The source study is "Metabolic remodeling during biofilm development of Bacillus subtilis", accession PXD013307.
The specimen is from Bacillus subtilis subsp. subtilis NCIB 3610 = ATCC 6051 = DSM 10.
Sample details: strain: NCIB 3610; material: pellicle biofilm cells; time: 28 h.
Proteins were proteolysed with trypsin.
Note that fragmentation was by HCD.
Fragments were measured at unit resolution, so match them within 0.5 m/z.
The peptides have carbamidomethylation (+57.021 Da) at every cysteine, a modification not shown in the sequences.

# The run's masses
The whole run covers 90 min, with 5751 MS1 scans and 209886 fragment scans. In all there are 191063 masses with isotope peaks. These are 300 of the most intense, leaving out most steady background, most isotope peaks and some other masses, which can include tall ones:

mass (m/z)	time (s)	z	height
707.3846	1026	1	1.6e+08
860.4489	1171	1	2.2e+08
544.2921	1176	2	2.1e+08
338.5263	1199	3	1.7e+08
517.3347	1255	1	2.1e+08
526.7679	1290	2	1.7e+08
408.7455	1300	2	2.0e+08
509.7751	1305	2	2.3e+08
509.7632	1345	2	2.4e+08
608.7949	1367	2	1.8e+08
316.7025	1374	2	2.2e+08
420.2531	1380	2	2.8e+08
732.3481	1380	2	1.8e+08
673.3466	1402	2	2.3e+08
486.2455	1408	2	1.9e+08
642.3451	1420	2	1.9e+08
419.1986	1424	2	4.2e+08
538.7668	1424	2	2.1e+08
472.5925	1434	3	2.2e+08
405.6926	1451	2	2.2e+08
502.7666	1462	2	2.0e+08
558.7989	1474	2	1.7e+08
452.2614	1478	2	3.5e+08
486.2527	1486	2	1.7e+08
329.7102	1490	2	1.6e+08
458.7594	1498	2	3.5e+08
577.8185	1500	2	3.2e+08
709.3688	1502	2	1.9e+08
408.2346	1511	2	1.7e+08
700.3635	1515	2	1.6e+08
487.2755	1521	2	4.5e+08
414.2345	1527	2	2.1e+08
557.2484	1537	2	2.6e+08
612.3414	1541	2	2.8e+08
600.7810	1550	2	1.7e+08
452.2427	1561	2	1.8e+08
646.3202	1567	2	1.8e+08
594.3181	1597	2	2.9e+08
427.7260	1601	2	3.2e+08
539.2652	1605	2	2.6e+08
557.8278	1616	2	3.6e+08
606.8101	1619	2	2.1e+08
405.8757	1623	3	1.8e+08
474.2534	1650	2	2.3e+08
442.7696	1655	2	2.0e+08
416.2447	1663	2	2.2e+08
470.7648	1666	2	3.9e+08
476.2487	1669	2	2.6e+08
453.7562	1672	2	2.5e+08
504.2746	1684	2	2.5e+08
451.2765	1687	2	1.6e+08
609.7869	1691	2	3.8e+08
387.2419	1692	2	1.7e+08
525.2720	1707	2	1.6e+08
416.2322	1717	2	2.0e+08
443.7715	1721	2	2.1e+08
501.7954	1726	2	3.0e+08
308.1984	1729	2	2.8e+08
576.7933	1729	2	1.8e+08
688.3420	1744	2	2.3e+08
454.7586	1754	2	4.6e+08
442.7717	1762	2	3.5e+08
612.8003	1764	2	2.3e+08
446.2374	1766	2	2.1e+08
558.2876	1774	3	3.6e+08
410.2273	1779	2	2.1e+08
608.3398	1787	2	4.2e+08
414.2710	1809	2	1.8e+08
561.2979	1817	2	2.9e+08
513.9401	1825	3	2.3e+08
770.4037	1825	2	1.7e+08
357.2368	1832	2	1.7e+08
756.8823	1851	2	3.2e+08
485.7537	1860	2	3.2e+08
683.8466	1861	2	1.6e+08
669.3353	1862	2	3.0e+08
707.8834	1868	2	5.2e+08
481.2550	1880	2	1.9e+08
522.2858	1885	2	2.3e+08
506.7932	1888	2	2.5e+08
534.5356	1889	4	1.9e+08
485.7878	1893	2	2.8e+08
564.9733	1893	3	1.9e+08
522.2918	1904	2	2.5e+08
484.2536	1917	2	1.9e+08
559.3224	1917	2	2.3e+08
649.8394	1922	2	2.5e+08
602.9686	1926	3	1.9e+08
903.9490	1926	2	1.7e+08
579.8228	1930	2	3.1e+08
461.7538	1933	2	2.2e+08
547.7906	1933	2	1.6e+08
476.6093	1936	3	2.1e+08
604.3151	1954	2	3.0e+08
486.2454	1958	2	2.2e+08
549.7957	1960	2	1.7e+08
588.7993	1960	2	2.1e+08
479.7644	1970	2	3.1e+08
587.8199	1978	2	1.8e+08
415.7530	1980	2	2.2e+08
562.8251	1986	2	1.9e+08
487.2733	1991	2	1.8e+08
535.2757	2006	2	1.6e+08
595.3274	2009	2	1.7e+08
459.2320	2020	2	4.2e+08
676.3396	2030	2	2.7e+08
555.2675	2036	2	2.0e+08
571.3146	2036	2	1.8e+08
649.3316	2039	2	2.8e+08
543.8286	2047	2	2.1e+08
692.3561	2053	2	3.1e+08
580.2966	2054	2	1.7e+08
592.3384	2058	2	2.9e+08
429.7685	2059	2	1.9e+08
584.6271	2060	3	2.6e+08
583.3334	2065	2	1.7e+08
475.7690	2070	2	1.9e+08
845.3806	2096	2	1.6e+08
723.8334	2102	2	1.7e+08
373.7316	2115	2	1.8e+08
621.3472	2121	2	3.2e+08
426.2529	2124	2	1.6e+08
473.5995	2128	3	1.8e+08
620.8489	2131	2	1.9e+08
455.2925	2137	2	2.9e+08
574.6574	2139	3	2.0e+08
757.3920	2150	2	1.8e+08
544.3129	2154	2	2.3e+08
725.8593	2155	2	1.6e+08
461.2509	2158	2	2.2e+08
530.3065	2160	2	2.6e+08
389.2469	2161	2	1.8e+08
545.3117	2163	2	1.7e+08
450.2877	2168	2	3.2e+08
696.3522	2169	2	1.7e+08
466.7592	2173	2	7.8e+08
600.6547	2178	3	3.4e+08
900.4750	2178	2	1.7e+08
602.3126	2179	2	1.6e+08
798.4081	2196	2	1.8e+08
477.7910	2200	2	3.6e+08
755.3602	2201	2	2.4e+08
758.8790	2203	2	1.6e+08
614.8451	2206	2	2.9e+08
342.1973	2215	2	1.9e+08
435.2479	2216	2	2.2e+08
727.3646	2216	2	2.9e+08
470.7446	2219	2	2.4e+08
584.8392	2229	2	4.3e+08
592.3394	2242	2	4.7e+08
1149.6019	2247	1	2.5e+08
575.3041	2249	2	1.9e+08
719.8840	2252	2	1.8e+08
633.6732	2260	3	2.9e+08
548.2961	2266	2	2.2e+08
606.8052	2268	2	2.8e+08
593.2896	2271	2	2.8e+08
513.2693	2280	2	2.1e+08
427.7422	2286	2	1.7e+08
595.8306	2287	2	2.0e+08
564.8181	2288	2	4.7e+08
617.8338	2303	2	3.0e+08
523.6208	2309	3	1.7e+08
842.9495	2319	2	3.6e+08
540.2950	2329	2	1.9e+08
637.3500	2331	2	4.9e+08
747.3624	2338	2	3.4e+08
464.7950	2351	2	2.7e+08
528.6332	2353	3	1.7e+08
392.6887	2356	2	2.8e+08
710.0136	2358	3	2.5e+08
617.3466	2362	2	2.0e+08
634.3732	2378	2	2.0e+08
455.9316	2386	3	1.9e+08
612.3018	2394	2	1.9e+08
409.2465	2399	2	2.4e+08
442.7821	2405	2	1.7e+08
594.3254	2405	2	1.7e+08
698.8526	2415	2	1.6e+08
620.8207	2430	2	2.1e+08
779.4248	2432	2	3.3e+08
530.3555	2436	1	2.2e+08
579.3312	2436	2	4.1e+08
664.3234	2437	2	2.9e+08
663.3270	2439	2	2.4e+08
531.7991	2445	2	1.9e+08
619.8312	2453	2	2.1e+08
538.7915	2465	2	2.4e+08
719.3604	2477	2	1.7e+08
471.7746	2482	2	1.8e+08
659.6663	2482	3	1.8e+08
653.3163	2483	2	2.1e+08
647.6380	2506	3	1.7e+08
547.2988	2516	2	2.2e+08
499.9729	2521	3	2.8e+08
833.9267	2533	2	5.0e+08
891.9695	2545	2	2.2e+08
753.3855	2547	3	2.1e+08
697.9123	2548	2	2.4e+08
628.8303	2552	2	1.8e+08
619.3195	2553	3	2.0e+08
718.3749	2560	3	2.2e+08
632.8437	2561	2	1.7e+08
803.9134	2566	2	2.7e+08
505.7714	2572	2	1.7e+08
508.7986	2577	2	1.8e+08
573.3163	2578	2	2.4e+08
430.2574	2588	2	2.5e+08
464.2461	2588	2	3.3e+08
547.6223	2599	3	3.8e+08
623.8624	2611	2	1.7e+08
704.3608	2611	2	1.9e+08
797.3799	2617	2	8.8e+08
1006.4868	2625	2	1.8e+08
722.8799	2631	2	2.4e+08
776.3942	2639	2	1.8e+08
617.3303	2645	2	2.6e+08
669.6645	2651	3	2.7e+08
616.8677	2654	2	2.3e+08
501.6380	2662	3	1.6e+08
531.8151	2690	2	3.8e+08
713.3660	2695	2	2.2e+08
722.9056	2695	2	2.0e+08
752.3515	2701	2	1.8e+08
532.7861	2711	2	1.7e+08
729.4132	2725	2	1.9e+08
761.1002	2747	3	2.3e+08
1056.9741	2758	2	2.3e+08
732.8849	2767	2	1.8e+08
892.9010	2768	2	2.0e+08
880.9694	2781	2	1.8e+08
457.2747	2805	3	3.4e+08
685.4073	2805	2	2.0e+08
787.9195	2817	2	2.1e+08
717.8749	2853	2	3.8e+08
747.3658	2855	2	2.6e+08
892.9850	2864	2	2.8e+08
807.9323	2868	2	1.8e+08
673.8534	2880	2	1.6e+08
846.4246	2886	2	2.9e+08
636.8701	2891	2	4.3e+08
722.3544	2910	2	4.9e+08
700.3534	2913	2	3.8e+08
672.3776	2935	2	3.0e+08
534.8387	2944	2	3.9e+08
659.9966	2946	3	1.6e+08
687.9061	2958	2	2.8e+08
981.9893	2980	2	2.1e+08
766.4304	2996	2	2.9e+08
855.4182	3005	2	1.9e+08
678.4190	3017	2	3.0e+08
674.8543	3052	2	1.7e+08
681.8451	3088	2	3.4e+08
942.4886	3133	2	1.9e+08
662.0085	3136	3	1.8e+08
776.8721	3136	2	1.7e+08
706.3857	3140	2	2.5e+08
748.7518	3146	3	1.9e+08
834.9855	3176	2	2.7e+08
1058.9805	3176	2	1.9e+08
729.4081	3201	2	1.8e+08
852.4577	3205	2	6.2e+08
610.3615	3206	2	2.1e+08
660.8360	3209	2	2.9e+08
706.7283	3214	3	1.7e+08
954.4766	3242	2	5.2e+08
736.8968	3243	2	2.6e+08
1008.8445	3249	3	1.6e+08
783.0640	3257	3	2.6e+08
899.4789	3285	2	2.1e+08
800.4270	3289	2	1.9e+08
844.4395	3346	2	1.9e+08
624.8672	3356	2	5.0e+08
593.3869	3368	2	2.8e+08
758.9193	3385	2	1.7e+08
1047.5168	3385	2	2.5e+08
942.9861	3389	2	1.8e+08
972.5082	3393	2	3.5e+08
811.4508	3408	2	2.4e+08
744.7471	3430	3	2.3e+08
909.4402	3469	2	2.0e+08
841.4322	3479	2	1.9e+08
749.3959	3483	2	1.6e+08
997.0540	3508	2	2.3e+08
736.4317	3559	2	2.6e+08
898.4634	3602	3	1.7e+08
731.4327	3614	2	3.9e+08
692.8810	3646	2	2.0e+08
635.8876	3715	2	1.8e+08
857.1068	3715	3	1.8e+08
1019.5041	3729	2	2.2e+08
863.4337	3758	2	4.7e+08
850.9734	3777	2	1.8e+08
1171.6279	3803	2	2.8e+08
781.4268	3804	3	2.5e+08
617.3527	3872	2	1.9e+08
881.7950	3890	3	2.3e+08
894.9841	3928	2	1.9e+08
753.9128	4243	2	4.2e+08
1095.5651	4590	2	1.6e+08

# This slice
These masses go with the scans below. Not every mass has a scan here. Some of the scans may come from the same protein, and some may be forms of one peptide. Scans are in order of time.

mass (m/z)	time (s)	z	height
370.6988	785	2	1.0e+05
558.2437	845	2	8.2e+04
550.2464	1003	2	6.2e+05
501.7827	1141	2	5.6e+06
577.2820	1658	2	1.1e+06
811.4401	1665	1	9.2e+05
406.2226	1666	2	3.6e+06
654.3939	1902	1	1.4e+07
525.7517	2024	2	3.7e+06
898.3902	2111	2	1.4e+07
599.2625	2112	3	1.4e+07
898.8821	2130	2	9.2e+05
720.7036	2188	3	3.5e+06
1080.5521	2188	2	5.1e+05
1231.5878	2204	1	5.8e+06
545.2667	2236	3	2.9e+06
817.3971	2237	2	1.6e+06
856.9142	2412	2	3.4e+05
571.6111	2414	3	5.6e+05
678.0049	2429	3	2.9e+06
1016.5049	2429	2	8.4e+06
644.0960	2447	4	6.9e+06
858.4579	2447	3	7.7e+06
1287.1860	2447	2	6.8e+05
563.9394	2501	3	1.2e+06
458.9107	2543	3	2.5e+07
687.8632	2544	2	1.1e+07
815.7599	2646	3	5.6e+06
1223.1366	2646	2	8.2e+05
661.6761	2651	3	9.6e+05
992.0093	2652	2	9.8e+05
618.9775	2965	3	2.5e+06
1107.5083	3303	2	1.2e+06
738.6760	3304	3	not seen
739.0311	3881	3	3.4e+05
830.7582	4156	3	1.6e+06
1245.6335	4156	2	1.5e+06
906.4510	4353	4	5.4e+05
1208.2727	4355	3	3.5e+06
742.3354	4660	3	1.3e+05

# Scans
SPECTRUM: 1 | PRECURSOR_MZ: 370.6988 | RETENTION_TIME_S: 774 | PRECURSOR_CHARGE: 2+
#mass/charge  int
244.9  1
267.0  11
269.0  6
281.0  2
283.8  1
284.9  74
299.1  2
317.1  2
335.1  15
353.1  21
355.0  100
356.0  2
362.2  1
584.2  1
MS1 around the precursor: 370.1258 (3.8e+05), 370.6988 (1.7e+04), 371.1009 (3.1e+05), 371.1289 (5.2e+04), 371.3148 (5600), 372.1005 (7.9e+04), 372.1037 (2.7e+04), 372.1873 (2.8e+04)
Assignments: none made
Leading candidate: no reliable match

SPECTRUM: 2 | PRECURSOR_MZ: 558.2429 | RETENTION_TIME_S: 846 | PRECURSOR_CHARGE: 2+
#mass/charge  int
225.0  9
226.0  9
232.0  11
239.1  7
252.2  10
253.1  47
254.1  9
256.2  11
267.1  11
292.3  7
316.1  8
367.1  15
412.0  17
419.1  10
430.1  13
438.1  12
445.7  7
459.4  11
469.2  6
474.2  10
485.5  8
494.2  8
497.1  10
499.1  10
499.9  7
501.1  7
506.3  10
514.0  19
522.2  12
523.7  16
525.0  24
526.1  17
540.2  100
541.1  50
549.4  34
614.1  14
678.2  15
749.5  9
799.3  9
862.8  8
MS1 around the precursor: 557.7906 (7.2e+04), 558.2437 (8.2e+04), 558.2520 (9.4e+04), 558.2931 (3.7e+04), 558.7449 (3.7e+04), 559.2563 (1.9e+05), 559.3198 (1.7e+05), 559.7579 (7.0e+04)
Assignments: 678.2 is y6, 749.5 is y7, 501.1 is y9²⁺, 253.1 is b2, 367.1 is b3, 438.1 is b4, 225.0 is a2, 549.4 is precursor-H2O²⁺
Leading candidate: DHNAPESM(ox)AK
Probability correct: 0.99
Protein: Uncharacterized transporter YdgF (ydgF, P96704)

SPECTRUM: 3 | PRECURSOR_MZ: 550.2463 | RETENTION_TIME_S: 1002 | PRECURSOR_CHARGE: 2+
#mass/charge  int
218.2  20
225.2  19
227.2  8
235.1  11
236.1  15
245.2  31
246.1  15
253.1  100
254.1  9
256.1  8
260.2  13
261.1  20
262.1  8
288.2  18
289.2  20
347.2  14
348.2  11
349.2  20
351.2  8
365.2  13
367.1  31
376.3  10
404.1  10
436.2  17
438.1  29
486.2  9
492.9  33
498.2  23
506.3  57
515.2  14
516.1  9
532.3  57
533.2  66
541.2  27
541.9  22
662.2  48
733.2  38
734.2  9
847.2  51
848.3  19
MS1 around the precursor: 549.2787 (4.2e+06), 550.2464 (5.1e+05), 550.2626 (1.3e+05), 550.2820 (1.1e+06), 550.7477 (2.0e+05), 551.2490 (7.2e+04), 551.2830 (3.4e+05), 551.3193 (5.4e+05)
Relative to scan 2, this peptide measures about 15.99 Da lighter. The peaks in common include scan 2's b2, b3 and b4. Shifted by that mass, divided by the ion's charge: that scan's y6 to 662.2, y7 to 733.2, y9²⁺ to 492.9.
Assignments: 218.2 is y2, 349.2 is y3, 436.2 is y4, 662.2 is y6, 733.2 is y7, 847.2 is y8, 492.9 is y9²⁺, 253.1 is b2, 367.1 is b3, 438.1 is b4, 376.3 is b7²⁺, 235.1 is b2-H2O, 225.2 is a2, 541.2 is precursor-H2O²⁺, 734.2 is y7 13C, 848.3 is y8 13C
Leading candidate: DHNAPESMAK
Probability correct: 0.99
Protein: Uncharacterized transporter YdgF (ydgF, P96704)

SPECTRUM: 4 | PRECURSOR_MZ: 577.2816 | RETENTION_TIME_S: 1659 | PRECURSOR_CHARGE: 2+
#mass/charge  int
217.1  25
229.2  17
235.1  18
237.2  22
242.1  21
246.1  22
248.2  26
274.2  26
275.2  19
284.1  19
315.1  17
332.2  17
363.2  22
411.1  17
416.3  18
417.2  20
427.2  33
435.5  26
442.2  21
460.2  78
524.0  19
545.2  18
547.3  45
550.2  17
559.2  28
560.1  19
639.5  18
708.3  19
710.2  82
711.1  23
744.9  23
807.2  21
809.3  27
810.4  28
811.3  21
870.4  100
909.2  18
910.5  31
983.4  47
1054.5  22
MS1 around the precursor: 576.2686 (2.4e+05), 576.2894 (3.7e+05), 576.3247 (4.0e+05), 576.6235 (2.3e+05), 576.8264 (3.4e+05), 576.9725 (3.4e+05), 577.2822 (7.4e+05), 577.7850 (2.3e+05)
Assignments: 363.2 is y3, 460.2 is y4, 547.3 is y5, 274.2 is y5²⁺, 710.2 is y6, 870.4 is y7, 983.4 is y8, 1054.5 is y9, 284.1 is b3, 442.2 is y4-H2O, 416.3 is a4, 711.1 is y6 13C
Leading candidate: VALCYSPSEK
Probability correct: 0.99
Protein: 5-deoxy-glucuronate isomerase (iolB, P42413)

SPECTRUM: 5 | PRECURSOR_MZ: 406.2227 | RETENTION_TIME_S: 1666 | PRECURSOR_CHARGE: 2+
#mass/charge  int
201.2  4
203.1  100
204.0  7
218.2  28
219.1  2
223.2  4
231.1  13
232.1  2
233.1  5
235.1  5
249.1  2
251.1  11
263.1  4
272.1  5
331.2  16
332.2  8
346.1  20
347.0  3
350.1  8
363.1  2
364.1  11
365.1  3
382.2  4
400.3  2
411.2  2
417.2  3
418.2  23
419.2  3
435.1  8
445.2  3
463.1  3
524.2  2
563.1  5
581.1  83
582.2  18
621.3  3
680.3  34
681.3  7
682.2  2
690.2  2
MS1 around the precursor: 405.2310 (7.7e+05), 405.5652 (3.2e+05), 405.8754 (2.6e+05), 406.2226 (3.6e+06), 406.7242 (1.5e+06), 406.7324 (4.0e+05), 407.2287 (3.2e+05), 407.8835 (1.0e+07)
Assignments: 218.2 is y2, 331.2 is y3, 418.2 is y4, 581.1 is y5, 680.3 is y6, 231.1 is b2, 400.3 is y4-H2O, 463.1 is b4-H2O, 203.1 is a2, 419.2 is y4 13C, 582.2 is y5 13C, 681.3 is y6 13C
Leading candidate: MVYSLAK
Probability correct: 0.99
Protein: Uncharacterized transporter YdgF (ydgF, P96704) (or a close relative)

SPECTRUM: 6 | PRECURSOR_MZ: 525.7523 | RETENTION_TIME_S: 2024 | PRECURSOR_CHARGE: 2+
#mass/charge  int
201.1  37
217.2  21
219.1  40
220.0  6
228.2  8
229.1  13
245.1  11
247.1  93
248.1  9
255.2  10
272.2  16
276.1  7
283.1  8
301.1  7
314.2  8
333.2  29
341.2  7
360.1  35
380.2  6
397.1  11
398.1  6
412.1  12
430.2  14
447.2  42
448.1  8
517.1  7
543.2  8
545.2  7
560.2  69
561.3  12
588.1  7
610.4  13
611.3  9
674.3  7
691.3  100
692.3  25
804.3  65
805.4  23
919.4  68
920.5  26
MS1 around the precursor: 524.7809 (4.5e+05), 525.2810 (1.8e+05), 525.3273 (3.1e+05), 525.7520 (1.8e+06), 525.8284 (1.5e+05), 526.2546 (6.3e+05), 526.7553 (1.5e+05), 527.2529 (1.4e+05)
Assignments: 276.1 is y2, 333.2 is y3, 447.2 is y4, 560.2 is y5, 691.3 is y6, 804.3 is y7, 919.4 is y8, 247.1 is b2, 360.1 is b3, 430.2 is y4-NH3, 543.2 is y5-NH3, 674.3 is y6-NH3, 229.1 is b2-H2O, 219.1 is a2, 448.1 is y4 13C, 561.3 is y5 13C, 692.3 is y6 13C, 805.4 is y7 13C, 920.5 is y8 13C
Leading candidate: MDIMLNGEK
Probability correct: 0.99
Protein: Elongation factor 4 (lepA, P37949)

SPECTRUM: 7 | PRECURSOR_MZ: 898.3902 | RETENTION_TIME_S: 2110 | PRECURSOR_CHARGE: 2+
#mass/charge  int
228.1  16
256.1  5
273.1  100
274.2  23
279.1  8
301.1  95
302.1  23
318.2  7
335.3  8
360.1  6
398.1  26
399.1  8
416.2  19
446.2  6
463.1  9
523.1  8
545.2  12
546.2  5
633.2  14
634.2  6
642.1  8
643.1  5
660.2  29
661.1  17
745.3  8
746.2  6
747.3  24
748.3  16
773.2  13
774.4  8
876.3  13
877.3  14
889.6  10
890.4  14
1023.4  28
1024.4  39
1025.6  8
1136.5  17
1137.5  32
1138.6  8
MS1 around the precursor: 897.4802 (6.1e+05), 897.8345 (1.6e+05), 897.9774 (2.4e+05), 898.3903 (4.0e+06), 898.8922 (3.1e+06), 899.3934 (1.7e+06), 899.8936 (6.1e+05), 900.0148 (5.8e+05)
Assignments: 335.3 is y2, 463.1 is y3, 633.2 is y5, 747.3 is y6, 876.3 is y7, 1023.4 is y8, 1136.5 is y9, 301.1 is b2, 416.2 is b3, 545.2 is b4, 660.2 is b5, 773.2 is b6, 318.2 is y2-NH3, 446.2 is y3-NH3, 398.1 is b3-H2O, 642.1 is b5-H2O, 273.1 is a2, 745.3 is a6, 889.6 is precursor-H2O²⁺, 546.2 is b4 13C, 634.2 is y5 13C, 774.4 is b6 13C
Leading candidate: HYDEDIFENGIQCR
Probability correct: 0.99
Protein: Uncharacterized N-acetyltransferase YvbK (yvbK, O32248)

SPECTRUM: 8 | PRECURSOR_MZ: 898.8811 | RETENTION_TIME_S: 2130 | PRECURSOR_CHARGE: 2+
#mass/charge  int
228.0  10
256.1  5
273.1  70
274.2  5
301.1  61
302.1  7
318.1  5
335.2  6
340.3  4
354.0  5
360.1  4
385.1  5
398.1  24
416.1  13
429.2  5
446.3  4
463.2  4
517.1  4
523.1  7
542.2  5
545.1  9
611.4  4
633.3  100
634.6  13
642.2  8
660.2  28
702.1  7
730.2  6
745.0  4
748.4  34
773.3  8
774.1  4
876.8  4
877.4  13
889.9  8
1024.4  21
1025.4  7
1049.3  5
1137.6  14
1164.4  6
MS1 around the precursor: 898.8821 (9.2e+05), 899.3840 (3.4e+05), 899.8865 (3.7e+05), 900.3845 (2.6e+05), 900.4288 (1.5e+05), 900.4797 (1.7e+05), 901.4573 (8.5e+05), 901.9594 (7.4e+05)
Relative to scan 7, the neutral mass is about 0.98 Da heavier. Shared peaks include that scan's b2, b3, b4, b5, b6, y2, y3 and y5.
Assignments: 335.2 is y2, 463.2 is y3, 633.3 is y5, 748.4 is y6, 877.4 is y7, 1024.4 is y8, 1137.6 is y9, 301.1 is b2, 416.1 is b3, 545.1 is b4, 660.2 is b5, 773.3 is b6, 1049.3 is b8, 1164.4 is b9, 318.1 is y2-NH3, 446.3 is y3-NH3, 398.1 is b3-H2O, 642.2 is b5-H2O, 273.1 is a2, 517.1 is a4, 889.9 is precursor-H2O²⁺, 774.1 is b6 13C, 1025.4 is y8 13C
Leading candidate: HYDEDIFEN(deam)GIQCR
Probability correct: 0.99
Protein: Uncharacterized N-acetyltransferase YvbK (yvbK, O32248)

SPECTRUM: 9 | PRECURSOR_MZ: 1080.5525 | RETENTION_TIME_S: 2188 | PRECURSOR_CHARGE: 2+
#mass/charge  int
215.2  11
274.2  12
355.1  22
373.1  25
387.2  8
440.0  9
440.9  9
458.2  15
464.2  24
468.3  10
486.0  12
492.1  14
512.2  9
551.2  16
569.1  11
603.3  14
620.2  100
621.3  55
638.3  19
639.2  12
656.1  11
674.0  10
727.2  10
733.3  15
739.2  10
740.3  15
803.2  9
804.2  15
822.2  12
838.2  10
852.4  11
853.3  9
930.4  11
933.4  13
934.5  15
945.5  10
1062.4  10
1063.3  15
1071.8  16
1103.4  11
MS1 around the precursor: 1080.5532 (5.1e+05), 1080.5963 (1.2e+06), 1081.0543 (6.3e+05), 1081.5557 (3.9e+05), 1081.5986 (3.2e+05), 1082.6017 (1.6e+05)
Assignments: 620.2 is y5, 733.3 is y6, 933.4 is y8, 1062.4 is y9, 373.1 is b4, 486.0 is b5, 930.4 is b10, 603.3 is y5-NH3, 355.1 is b4-H2O, 569.1 is b6-H2O, 727.2 is b8-H2O, 458.2 is a5
Leading candidate: VGDTITSAANPAEEALPGYRK
Probability correct: 0.90
Protein: Elongation factor 4 (lepA, P37949)

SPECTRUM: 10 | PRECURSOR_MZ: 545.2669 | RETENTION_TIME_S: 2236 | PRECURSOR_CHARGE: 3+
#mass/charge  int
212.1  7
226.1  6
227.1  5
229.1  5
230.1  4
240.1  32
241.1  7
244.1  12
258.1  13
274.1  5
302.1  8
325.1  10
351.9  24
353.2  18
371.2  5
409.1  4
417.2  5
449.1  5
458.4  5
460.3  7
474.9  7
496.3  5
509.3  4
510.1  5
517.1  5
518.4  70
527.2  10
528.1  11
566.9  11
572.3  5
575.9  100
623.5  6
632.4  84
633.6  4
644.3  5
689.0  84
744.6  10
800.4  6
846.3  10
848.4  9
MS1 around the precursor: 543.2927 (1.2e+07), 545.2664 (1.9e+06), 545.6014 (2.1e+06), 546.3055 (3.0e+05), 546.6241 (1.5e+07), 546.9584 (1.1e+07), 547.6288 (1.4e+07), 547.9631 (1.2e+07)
Assignments: 460.3 is y3, 351.9 is y5²⁺, 474.9 is y7²⁺, 518.4 is y8²⁺, 575.9 is y9²⁺, 632.4 is y10²⁺, 689.0 is y11²⁺, 258.1 is b2, 371.2 is b3, 572.3 is y4-NH3, 566.9 is y9-H2O²⁺, 240.1 is b2-H2O, 353.2 is b3-H2O
Leading candidate: EQLLDSMDLERER
Probability correct: 0.99
Protein: Elongation factor 4 (lepA, P37949)

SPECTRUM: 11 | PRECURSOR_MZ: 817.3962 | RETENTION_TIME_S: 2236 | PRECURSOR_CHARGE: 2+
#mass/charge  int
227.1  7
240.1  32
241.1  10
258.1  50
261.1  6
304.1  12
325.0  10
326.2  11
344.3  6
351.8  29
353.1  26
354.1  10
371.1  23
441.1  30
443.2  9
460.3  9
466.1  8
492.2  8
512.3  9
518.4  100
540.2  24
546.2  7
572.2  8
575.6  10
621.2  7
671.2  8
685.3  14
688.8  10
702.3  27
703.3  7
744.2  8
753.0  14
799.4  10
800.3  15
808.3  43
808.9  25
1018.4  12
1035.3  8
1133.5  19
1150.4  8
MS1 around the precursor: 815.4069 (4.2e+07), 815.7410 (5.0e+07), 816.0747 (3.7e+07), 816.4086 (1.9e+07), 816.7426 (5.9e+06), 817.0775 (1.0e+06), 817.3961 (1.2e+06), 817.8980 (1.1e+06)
Same neutral mass as scan 10, in a different charge state and at about the same time. The peaks in common include that scan's b2, b3, y3, y8²⁺ and y11²⁺.
Assignments: 304.1 is y2, 460.3 is y3, 702.3 is y5, 1035.3 is y8, 518.4 is y8²⁺, 1150.4 is y9, 688.8 is y11²⁺, 753.0 is y12²⁺, 258.1 is b2, 371.1 is b3, 443.2 is y3-NH3, 572.2 is y4-NH3, 685.3 is y5-NH3, 1018.4 is y8-NH3, 1133.5 is y9-NH3, 240.1 is b2-H2O, 353.1 is b3-H2O, 466.1 is b4-H2O, 799.4 is b7-H2O or y6-H2O, 800.3 is b7-NH3 or y6-NH3, 808.3 is precursor-H2O²⁺, 703.3 is y5 13C
Leading candidate: EQLLDSMDLERER
Probability correct: 0.99
Protein: Elongation factor 4 (lepA, P37949)

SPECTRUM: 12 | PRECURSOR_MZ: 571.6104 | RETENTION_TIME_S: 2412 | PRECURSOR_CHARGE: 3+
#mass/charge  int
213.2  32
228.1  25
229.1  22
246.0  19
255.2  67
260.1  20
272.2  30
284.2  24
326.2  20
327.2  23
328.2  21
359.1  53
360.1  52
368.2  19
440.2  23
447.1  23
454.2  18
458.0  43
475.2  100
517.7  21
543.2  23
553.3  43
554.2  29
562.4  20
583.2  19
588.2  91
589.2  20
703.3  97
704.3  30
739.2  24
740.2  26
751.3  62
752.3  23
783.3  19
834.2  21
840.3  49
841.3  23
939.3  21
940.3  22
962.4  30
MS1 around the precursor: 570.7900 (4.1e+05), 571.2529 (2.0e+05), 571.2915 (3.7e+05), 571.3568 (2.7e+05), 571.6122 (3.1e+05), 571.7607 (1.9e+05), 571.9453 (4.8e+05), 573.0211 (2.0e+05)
Assignments: 360.1 is y3, 751.3 is y6, 440.2 is y7²⁺, 703.3 is b6, 834.2 is b7, 962.4 is b8, 447.1 is a4, 475.2 is y4 or b4, 588.2 is y5 or b5, 704.3 is b6 13C, 752.3 is y6 13C
Leading candidate: RGNFIDMQYLDANR
Probability correct: 0.99
Protein: Elongation factor 4 (lepA, P37949)

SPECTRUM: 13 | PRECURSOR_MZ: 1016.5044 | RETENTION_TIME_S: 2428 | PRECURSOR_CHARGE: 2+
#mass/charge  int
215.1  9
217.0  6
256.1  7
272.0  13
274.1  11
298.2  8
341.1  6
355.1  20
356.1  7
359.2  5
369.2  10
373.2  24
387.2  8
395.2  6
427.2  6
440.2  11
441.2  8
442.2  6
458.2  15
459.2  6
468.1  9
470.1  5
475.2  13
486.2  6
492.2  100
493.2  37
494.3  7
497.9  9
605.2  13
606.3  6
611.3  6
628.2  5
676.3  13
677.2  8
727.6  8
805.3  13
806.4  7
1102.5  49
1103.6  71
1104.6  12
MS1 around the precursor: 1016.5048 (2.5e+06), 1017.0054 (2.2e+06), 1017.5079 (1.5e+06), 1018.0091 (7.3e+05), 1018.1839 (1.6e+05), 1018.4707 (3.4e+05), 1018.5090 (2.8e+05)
Relative to scan 9, the neutral mass is about 128.10 Da lighter. Shared peaks include that scan's b4 and b5. Shifted by that mass: that scan's y5 to 492.2 (y4 here), y6 to 605.2 (y5 here), y8 to 805.3 (y7 here).
Assignments: 395.2 is y3, 492.2 is y4, 605.2 is y5, 676.3 is y6, 805.3 is y7, 1102.5 is y10, 272.0 is b3, 373.2 is b4, 486.2 is b5, 475.2 is y4-NH3, 355.1 is b4-H2O, 468.1 is b5-H2O, 458.2 is a5, 356.1 is b4-H2O 13C, 493.2 is y4 13C, 606.3 is y5 13C, 806.4 is y7 13C
Leading candidate: VGDTITSAANPAEEALPGYR
Probability correct: 0.90
Protein: Elongation factor 4 (lepA, P37949)

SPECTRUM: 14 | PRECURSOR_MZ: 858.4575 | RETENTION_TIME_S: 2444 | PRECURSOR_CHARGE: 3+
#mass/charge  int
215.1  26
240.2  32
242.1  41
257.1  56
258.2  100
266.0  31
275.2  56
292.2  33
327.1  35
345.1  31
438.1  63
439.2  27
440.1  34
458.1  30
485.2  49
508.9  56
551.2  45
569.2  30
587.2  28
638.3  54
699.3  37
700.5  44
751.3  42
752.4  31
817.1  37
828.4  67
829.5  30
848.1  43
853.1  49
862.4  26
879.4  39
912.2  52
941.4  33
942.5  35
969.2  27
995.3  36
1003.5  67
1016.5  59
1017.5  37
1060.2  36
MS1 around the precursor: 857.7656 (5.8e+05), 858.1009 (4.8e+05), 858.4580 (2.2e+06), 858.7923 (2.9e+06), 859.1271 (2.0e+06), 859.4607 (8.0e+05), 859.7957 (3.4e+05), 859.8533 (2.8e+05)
Assignments: 275.2 is y2, 438.1 is y3, 551.2 is y4, 638.3 is y5, 751.3 is y6, 879.4 is y7, 1016.5 is y8, 508.9 is y8²⁺, 817.1 is y15²⁺, 242.1 is b2, 485.2 is b5, 699.3 is b7, 828.4 is b8, 941.4 is b9, 848.1 is b17²⁺, 912.2 is b18²⁺, 257.1 is y2-H2O, 862.4 is y7-NH3, 829.5 is b8 13C, 1017.5 is y8 13C
Leading candidate: KLGADTIEIGTGNSSIHQLSLYQK
Probability correct: 0.99
Protein: Uncharacterized N-acetyltransferase YvbK (yvbK, O32248)

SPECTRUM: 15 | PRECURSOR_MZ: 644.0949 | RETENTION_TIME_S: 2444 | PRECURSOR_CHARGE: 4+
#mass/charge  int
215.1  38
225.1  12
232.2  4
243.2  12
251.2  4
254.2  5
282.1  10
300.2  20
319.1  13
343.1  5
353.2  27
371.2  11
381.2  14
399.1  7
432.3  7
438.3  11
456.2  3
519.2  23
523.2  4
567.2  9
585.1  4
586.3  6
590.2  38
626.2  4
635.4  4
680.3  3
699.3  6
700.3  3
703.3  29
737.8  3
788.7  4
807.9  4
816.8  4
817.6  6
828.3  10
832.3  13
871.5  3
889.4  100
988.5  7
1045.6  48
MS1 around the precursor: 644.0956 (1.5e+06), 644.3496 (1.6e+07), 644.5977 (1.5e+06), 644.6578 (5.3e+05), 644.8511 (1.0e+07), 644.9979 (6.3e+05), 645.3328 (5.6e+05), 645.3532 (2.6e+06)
Same neutral mass as scan 14, at another charge and at about the same time. The peaks in common include scan 14's b7, b8, y3 and y15²⁺.
Assignments: 438.3 is y3, 737.8 is y13²⁺, 816.8 is y15²⁺, 243.2 is b5²⁺, 586.3 is b6, 699.3 is b7, 828.3 is b8, 807.9 is y15-H2O²⁺, 225.1 is b2-NH3, 282.1 is b3-NH3, 353.2 is b4-NH3, 700.3 is b7 13C
Leading candidate: KLGADTIEIGTGNSSIHQLSLYQK
Probability correct: 0.90
Protein: Uncharacterized N-acetyltransferase YvbK (yvbK, O32248)

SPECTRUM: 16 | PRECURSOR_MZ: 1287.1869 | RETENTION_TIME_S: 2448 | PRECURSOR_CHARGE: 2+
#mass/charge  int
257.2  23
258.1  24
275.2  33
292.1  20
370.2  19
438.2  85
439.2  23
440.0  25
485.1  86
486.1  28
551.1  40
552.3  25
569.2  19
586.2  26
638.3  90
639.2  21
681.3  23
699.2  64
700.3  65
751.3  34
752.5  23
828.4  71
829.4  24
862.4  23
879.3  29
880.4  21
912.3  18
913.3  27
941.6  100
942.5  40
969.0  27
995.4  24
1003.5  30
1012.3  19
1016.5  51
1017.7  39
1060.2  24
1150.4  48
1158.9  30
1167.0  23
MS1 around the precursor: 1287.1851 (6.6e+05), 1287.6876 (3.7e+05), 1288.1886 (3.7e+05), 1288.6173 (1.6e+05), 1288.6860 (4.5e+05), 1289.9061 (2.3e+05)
The same neutral mass as scan 14, at another charge and at about the same time. The peaks in common include scan 14's b9, y2, y3, y4, y5, y6, y7 and y8.
Assignments: 275.2 is y2, 438.2 is y3, 551.1 is y4, 638.3 is y5, 751.3 is y6, 879.3 is y7, 1016.5 is y8, 370.2 is b4, 485.1 is b5, 586.2 is b6, 699.2 is b7, 828.4 is b8, 941.6 is b9, 257.2 is y2-H2O, 258.1 is y2-NH3, 862.4 is y7-NH3, 569.2 is b6-NH3, 681.3 is b7-H2O, 439.2 is y3 13C, 486.1 is b5 13C, 639.2 is y5 13C, 829.4 is b8 13C, 880.4 is y7 13C, 942.5 is b9 13C, 1017.7 is y8 13C
Leading candidate: KLGADTIEIGTGNSSIHQLSLYQK
Probability correct: 0.99
Protein: Uncharacterized N-acetyltransferase YvbK (yvbK, O32248)

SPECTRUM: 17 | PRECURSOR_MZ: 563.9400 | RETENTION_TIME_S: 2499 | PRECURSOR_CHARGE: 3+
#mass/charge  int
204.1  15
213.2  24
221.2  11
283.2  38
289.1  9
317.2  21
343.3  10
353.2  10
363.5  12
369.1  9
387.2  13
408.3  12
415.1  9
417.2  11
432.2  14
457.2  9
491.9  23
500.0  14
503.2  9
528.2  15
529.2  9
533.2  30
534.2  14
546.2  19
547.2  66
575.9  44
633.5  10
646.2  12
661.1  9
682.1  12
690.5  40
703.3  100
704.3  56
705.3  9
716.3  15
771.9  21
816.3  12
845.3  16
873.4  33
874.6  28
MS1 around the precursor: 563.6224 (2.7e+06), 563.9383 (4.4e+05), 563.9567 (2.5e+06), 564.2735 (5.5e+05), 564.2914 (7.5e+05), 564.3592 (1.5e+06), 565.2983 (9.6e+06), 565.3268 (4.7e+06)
Assignments: 417.2 is y3, 716.3 is y5, 491.9 is y7²⁺, 575.9 is y9²⁺, 633.5 is y10²⁺, 690.5 is y11²⁺, 771.9 is y12²⁺, 283.2 is a2, 845.3 is b7 or y6
Leading candidate: FYNDPAHEWILER
Probability correct: 0.99
Protein: 5-deoxy-glucuronate isomerase (iolB, P42413)

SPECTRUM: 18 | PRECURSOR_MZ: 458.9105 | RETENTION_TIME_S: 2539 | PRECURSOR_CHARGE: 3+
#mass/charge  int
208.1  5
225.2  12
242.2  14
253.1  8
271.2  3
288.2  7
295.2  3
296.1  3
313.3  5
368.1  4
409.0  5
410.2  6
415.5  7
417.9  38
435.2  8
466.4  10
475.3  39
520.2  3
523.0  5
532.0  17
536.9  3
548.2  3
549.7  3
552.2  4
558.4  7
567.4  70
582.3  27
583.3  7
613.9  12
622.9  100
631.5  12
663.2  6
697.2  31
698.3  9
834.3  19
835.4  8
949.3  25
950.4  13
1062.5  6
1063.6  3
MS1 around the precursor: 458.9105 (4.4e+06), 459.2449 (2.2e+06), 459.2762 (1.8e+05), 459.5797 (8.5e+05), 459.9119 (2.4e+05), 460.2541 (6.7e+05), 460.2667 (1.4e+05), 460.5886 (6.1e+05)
Assignments: 288.2 is y2, 435.2 is y3, 582.3 is y4, 697.2 is y5, 834.3 is y6, 417.9 is y6²⁺, 949.3 is y7, 475.3 is y7²⁺, 1062.5 is y8, 532.0 is y8²⁺, 567.4 is y9²⁺, 631.5 is y10²⁺, 242.2 is b2, 313.3 is b3, 466.4 is y7-H2O²⁺, 558.4 is y9-H2O²⁺, 225.2 is b2-NH3, 295.2 is b3-H2O, 296.1 is b3-NH3, 583.3 is y4 13C, 698.3 is y5 13C, 835.4 is y6 13C, 950.4 is y7 13C, 1063.6 is y8 13C
Leading candidate: IQAIDHDFFLR
Probability correct: 0.65
Runners-up: IQAIDHDFFIR - 0.30
I/L variants: identical fragment masses.
Protein: Uncharacterized N-acetyltransferase YvbK (yvbK, O32248)

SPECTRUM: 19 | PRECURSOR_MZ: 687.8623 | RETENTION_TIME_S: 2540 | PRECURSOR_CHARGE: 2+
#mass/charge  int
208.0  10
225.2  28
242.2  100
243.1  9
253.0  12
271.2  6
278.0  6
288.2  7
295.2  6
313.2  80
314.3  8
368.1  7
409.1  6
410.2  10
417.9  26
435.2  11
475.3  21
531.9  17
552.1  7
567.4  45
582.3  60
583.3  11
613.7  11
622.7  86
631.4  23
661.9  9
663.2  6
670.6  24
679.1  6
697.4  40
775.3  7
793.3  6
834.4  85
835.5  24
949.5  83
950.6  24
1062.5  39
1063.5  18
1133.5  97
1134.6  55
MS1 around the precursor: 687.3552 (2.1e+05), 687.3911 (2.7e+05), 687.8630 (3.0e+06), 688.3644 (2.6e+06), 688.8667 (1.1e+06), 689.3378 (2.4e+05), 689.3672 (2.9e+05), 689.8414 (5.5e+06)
Assignments: 288.2 is y2, 435.2 is y3, 582.3 is y4, 697.4 is y5, 834.4 is y6, 417.9 is y6²⁺, 949.5 is y7, 475.3 is y7²⁺, 1062.5 is y8, 531.9 is y8²⁺, 1133.5 is y9, 567.4 is y9²⁺, 631.4 is y10²⁺, 242.2 is b2, 313.2 is b3, 793.3 is b7, 271.2 is y2-NH3, 225.2 is b2-NH3, 295.2 is b3-H2O, 775.3 is b7-H2O, 583.3 is y4 13C, 835.5 is y6 13C, 950.6 is y7 13C, 1063.5 is y8 13C, 1134.6 is y9 13C
Leading candidate: IQAIDHDFFLR
Probability correct: 0.65
Runners-up: IQAIDHDFFIR - 0.30
I/L variants: identical fragment masses.
Protein: Uncharacterized N-acetyltransferase YvbK (yvbK, O32248)

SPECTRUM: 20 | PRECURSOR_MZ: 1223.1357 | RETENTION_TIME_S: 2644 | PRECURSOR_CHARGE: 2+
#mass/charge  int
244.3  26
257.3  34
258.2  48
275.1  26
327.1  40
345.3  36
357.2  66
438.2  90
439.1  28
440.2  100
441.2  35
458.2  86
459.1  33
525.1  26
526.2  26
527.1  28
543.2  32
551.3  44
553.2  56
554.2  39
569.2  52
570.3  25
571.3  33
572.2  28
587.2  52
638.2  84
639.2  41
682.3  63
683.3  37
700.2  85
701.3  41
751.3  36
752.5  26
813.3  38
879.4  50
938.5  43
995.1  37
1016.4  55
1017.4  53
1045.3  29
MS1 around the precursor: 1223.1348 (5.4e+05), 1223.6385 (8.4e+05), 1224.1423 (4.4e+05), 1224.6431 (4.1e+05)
Relative to scan 15, this peptide measures about 128.09 Da lighter. Shared peaks include that scan's y3. Shifted by that mass: scan 15's b6 to 458.2 (b5 here), b7 to 571.3 (b6 here), b8 to 700.2 (b7 here).
Assignments: 275.1 is y2, 438.2 is y3, 551.3 is y4, 638.2 is y5, 751.3 is y6, 879.4 is y7, 1016.4 is y8, 1045.3 is y19²⁺, 458.2 is b5, 571.3 is b6, 700.2 is b7, 813.3 is b8, 440.2 is b5-H2O, 553.2 is b6-H2O, 682.3 is b7-H2O, 543.2 is a6, 439.1 is y3 13C, 441.2 is b5-H2O 13C, 459.1 is b5 13C, 639.2 is y5 13C, 683.3 is b7-H2O 13C, 701.3 is b7 13C
Leading candidate: LGADTIEIGTGNSSIHQLSLYQK
Probability correct: 0.99
Protein: Uncharacterized N-acetyltransferase YvbK (yvbK, O32248)

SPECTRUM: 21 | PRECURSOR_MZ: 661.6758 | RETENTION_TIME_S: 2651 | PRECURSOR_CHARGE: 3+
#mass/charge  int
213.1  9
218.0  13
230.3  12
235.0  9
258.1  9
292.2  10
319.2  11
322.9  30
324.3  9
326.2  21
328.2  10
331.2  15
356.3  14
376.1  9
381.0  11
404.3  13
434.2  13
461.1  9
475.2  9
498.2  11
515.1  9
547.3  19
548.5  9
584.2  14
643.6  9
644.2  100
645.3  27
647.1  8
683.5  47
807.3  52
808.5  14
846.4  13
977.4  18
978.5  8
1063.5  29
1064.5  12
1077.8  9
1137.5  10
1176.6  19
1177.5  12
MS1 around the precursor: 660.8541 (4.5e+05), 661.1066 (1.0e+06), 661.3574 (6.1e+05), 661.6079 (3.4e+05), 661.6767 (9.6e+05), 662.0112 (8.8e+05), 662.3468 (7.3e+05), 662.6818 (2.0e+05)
Assignments: 218.0 is y2, 319.2 is y3, 434.2 is y4, 547.3 is y5, 644.2 is y6, 322.9 is y6²⁺, 807.3 is y7, 404.3 is y7²⁺, 461.1 is y8²⁺, 977.4 is y9, 1137.5 is y10, 356.3 is b3, 584.2 is b5, 683.5 is b6, 846.4 is b7, 1063.5 is b9, 1176.6 is b10, 328.2 is a3, 645.3 is y6 13C, 808.5 is y7 13C, 978.5 is y9 13C, 1064.5 is b9 13C, 1177.5 is b10 13C
Leading candidate: KLNPMVYCGLYPIDTAK
Probability correct: 0.99
Protein: Elongation factor 4 (lepA, P37949)

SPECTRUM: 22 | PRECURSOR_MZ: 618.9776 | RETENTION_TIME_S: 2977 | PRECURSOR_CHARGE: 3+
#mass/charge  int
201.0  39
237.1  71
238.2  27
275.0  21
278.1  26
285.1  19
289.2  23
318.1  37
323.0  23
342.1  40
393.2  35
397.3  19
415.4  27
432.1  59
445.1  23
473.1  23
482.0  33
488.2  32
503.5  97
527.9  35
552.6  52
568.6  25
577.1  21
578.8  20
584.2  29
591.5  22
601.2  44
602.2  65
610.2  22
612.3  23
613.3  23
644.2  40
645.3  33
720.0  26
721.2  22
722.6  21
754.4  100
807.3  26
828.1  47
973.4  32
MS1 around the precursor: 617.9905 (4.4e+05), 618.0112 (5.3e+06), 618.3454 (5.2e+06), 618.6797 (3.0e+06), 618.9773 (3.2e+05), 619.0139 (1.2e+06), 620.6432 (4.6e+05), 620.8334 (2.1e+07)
Compared with scan 21, the neutral mass is about 128.09 Da lighter. The peaks in common include that scan's y6, y6²⁺ and y7.
Assignments: 644.2 is y6, 323.0 is y6²⁺, 807.3 is y7, 613.3 is precursor-H2O³⁺
Leading candidate: LNPMVYCGLYPIDTAK
Probability correct: 0.60
Protein: Elongation factor 4 (lepA, P37949), if the peptide is right

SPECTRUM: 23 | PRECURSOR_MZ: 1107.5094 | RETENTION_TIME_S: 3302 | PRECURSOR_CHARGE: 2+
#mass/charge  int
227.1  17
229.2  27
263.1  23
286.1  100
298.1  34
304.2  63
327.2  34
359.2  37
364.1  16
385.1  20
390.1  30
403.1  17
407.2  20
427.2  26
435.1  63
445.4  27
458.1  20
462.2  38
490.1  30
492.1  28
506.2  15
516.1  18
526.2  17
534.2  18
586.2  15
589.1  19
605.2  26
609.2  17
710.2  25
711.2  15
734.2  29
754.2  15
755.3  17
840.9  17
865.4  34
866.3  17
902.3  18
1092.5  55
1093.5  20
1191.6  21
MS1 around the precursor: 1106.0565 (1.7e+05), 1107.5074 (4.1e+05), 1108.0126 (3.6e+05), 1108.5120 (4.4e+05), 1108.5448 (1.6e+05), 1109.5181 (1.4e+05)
Assignments: 492.1 is y4, 605.2 is y5, 734.2 is y6, 865.4 is y7, 1092.5 is y10, 1191.6 is y11, 840.9 is y15²⁺, 304.2 is b3, 435.1 is b4, 534.2 is b5, 286.1 is b3-H2O, 516.1 is b5-H2O, 407.2 is a4, 506.2 is a5, 866.3 is y7 13C, 1093.5 is y10 13C
Leading candidate: ATMMVPNDYVGAVMELCQGK
Probability correct: 0.90
Protein: Elongation factor 4 (lepA, P37949)

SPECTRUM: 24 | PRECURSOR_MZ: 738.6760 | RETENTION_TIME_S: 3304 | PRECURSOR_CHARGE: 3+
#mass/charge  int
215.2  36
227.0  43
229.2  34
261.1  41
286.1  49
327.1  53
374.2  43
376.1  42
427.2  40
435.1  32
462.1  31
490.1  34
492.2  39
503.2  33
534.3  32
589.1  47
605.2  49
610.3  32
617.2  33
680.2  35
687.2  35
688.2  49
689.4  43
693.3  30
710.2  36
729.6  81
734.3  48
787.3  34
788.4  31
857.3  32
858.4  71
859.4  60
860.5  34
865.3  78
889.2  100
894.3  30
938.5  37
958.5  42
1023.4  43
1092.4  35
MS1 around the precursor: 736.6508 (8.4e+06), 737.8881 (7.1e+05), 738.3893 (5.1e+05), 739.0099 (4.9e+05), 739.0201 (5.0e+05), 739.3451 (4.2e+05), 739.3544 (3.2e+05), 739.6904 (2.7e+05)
Same neutral mass as scan 23, in a different charge state and at about the same time. The peaks in common include scan 23's b4, b5, y4, y5, y6, y7 and y10.
Assignments: 492.2 is y4, 605.2 is y5, 734.3 is y6, 865.3 is y7, 1092.4 is y10, 435.1 is b4, 534.3 is b5, 1023.4 is b9
Leading candidate: ATMMVPNDYVGAVMELCQGK
Probability correct: 0.90
Protein: Elongation factor 4 (lepA, P37949)

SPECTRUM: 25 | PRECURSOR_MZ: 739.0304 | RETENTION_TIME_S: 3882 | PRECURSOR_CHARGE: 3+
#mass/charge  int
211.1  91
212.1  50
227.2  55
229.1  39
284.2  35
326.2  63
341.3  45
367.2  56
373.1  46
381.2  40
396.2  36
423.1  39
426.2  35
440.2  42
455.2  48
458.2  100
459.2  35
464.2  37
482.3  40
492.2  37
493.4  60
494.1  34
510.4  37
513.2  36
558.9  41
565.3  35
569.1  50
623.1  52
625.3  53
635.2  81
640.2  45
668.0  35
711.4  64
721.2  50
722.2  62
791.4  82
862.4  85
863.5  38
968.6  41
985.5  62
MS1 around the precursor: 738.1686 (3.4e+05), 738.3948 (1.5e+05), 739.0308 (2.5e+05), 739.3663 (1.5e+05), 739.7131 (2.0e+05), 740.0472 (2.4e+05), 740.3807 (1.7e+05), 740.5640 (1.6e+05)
Assignments: 373.1 is y3, 635.2 is y5, 791.4 is y7, 862.4 is y8, 863.5 is y8 13C
Leading candidate: GECYTAWAGDELAGVYVLLK
Probability correct: 0.90
Protein: Uncharacterized N-acetyltransferase YvbK (yvbK, O32248)

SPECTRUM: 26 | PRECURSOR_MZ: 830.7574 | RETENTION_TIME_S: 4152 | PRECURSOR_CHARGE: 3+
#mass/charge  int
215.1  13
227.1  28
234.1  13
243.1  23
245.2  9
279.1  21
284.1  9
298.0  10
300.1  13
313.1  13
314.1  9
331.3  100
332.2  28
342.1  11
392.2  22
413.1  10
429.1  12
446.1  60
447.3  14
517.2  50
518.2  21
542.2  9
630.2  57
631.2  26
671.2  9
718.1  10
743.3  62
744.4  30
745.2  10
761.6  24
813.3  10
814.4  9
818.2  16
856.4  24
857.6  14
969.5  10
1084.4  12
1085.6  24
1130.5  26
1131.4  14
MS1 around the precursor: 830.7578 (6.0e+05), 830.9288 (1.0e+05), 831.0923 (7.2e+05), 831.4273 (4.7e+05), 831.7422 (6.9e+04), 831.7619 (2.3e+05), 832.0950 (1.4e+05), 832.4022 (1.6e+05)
Assignments: 234.1 is y2, 331.3 is y3, 446.1 is y4, 517.2 is y5, 630.2 is y6, 743.3 is y7, 856.4 is y8, 969.5 is y9, 243.1 is b2, 413.1 is b4, 542.2 is b5, 671.2 is b6, 1130.5 is b10, 761.6 is b13²⁺, 818.2 is b14²⁺, 313.1 is y3-H2O, 429.1 is y4-NH3, 215.1 is a2, 447.3 is y4 13C, 518.2 is y5 13C, 631.2 is y6 13C, 744.4 is y7 13C, 857.6 is y8 13C, 1131.4 is b10 13C
Leading candidate: IELGEETNDELYDLLLLADPSK
Probability correct: 0.99
Protein: Uncharacterized N-acetyltransferase YvbK (yvbK, O32248)

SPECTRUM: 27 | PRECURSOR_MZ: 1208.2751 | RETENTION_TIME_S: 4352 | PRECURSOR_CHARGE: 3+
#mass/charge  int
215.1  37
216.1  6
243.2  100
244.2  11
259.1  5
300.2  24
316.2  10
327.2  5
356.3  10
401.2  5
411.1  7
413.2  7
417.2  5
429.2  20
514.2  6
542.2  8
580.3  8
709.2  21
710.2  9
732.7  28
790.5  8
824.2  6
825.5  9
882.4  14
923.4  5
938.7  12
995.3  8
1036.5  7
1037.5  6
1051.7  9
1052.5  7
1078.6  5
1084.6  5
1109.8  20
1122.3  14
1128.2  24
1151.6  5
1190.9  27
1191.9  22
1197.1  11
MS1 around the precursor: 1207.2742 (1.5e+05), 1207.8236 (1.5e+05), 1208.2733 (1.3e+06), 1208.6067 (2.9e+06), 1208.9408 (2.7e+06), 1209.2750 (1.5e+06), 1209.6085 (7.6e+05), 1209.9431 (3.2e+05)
Relative to scan 26, this peptide measures about 1132.55 Da heavier. Recurring here: that scan's b2, b4 and b5.
Assignments: 417.2 is y3, 580.3 is y4, 709.2 is y5, 824.2 is y6, 923.4 is y7, 1036.5 is y8, 1151.6 is y9, 732.7 is y12²⁺, 825.5 is y14²⁺, 882.4 is y15²⁺, 938.7 is y16²⁺, 995.3 is y17²⁺, 1051.7 is y18²⁺, 1190.9 is y20²⁺, 243.2 is b2, 356.3 is b3, 413.2 is b4, 542.2 is b5, 215.1 is a2, 514.2 is a5, 710.2 is y5 13C
Leading candidate: IELGEETNDELYDLLLLADPSKDIVDEYLER
Probability correct: 0.99
Protein: Uncharacterized N-acetyltransferase YvbK (yvbK, O32248)

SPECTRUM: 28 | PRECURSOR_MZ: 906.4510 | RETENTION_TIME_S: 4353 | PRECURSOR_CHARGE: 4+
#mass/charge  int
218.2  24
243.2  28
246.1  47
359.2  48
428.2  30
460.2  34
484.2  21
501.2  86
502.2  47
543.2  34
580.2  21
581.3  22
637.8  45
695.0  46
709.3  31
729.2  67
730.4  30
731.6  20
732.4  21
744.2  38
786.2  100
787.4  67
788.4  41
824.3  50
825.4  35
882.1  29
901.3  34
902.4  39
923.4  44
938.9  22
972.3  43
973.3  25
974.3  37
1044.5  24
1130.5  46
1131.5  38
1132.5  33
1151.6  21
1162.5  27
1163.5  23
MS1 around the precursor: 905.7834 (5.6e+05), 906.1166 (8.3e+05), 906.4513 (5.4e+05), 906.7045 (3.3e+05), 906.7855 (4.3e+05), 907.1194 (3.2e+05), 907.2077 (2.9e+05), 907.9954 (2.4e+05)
The same neutral mass as scan 27, in a different charge state and at about the same time. Shared peaks include that scan's y4, y5, y6, y7, y9, y12²⁺, y15²⁺ and y16²⁺.
Assignments: 580.2 is y4, 709.3 is y5, 824.3 is y6, 923.4 is y7, 1151.6 is y9, 732.4 is y12²⁺, 882.1 is y15²⁺, 938.9 is y16²⁺, 243.2 is b2, 1130.5 is b10, 1131.5 is b10 13C
Leading candidate: IELGEETNDELYDLLLLADPSKDIVDEYLER
Probability correct: 0.90
Protein: Uncharacterized N-acetyltransferase YvbK (yvbK, O32248)

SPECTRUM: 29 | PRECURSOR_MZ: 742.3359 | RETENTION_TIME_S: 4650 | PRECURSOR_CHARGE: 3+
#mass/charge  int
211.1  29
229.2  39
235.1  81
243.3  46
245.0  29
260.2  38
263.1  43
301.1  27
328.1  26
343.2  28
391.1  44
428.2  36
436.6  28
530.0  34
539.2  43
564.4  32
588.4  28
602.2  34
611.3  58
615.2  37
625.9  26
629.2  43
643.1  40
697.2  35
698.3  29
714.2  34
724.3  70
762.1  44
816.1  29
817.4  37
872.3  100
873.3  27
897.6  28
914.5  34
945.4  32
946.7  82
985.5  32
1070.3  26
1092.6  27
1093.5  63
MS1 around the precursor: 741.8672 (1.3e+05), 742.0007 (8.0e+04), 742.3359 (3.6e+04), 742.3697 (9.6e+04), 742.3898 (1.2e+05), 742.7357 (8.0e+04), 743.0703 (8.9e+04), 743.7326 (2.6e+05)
Assignments: none made
Leading candidate: not identified

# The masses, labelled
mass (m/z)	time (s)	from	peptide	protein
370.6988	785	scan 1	unlabelled	-
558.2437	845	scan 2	DHNAPESM(ox)AK	ydgF
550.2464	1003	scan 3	DHNAPESMAK	ydgF
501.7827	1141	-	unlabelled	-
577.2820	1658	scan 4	VALCYSPSEK	iolB
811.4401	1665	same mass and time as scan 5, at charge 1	MVYSLAK	ydgF (or a close relative)
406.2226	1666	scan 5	MVYSLAK	ydgF (or a close relative)
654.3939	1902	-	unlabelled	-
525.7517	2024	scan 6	MDIMLNGEK	lepA
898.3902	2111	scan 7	HYDEDIFENGIQCR	yvbK
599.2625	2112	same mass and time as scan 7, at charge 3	HYDEDIFENGIQCR	yvbK
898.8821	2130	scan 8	HYDEDIFEN(deam)GIQCR	yvbK
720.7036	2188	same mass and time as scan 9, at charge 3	VGDTITSAANPAEEALPGYRK	lepA
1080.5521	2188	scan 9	VGDTITSAANPAEEALPGYRK	lepA
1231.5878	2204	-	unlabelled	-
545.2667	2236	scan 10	EQLLDSMDLERER	lepA
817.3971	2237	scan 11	EQLLDSMDLERER	lepA
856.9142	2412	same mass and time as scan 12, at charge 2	RGNFIDMQYLDANR	lepA
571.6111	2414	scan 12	RGNFIDMQYLDANR	lepA
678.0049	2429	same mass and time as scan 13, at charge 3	VGDTITSAANPAEEALPGYR	lepA
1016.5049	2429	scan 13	VGDTITSAANPAEEALPGYR	lepA
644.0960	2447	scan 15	KLGADTIEIGTGNSSIHQLSLYQK	yvbK
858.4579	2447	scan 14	KLGADTIEIGTGNSSIHQLSLYQK	yvbK
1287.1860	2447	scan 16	KLGADTIEIGTGNSSIHQLSLYQK	yvbK
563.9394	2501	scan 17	FYNDPAHEWILER	iolB
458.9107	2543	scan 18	IQAIDHDFFLR (I or L uncertain)	yvbK
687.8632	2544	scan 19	IQAIDHDFFLR (I or L uncertain)	yvbK
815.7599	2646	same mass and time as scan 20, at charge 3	LGADTIEIGTGNSSIHQLSLYQK	yvbK
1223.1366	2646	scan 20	LGADTIEIGTGNSSIHQLSLYQK	yvbK
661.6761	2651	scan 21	KLNPMVYCGLYPIDTAK	lepA
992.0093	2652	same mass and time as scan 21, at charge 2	KLNPMVYCGLYPIDTAK	lepA
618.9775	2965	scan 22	LNPMVYCGLYPIDTAK (uncertain)	lepA, if the peptide is right
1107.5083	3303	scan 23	ATMMVPNDYVGAVMELCQGK	lepA
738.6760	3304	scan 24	ATMMVPNDYVGAVMELCQGK	lepA
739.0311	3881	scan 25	GECYTAWAGDELAGVYVLLK	yvbK
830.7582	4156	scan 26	IELGEETNDELYDLLLLADPSK	yvbK
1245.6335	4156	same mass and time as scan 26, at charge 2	IELGEETNDELYDLLLLADPSK	yvbK
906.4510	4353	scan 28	IELGEETNDELYDLLLLADPSKDIVDEYLER	yvbK
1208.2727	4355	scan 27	IELGEETNDELYDLLLLADPSKDIVDEYLER	yvbK
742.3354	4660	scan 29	unlabelled	-

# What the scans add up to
- Scans 2, 3 and 5: 2 peptides of Uncharacterized transporter YdgF (ydgF, P96704). These scans cover residues 316-332 of its 458 residues. 1 of the peptides could also come from a close relative.
- Scans 4 and 17: 2 peptides of 5-deoxy-glucuronate isomerase (iolB, P42413). These scans cover residues 109-118 and 259-271 of its 271 residues.
- Scans 6, 9, 10, 11, 12, 13, 21, 23 and 24: 7 peptides of Elongation factor 4 (lepA, P37949). These scans cover residues 48-60, 280-316, 416-449 and 494-502 of its 612 residues. Scan 22 may belong here too.
- Scans 7, 8, 14, 15, 16, 18, 19, 20, 25, 26, 27 and 28: 7 peptides of Uncharacterized N-acetyltransferase YvbK (yvbK, O32248). These scans cover residues 8-58, 94-117 and 122-146 of its 155 residues.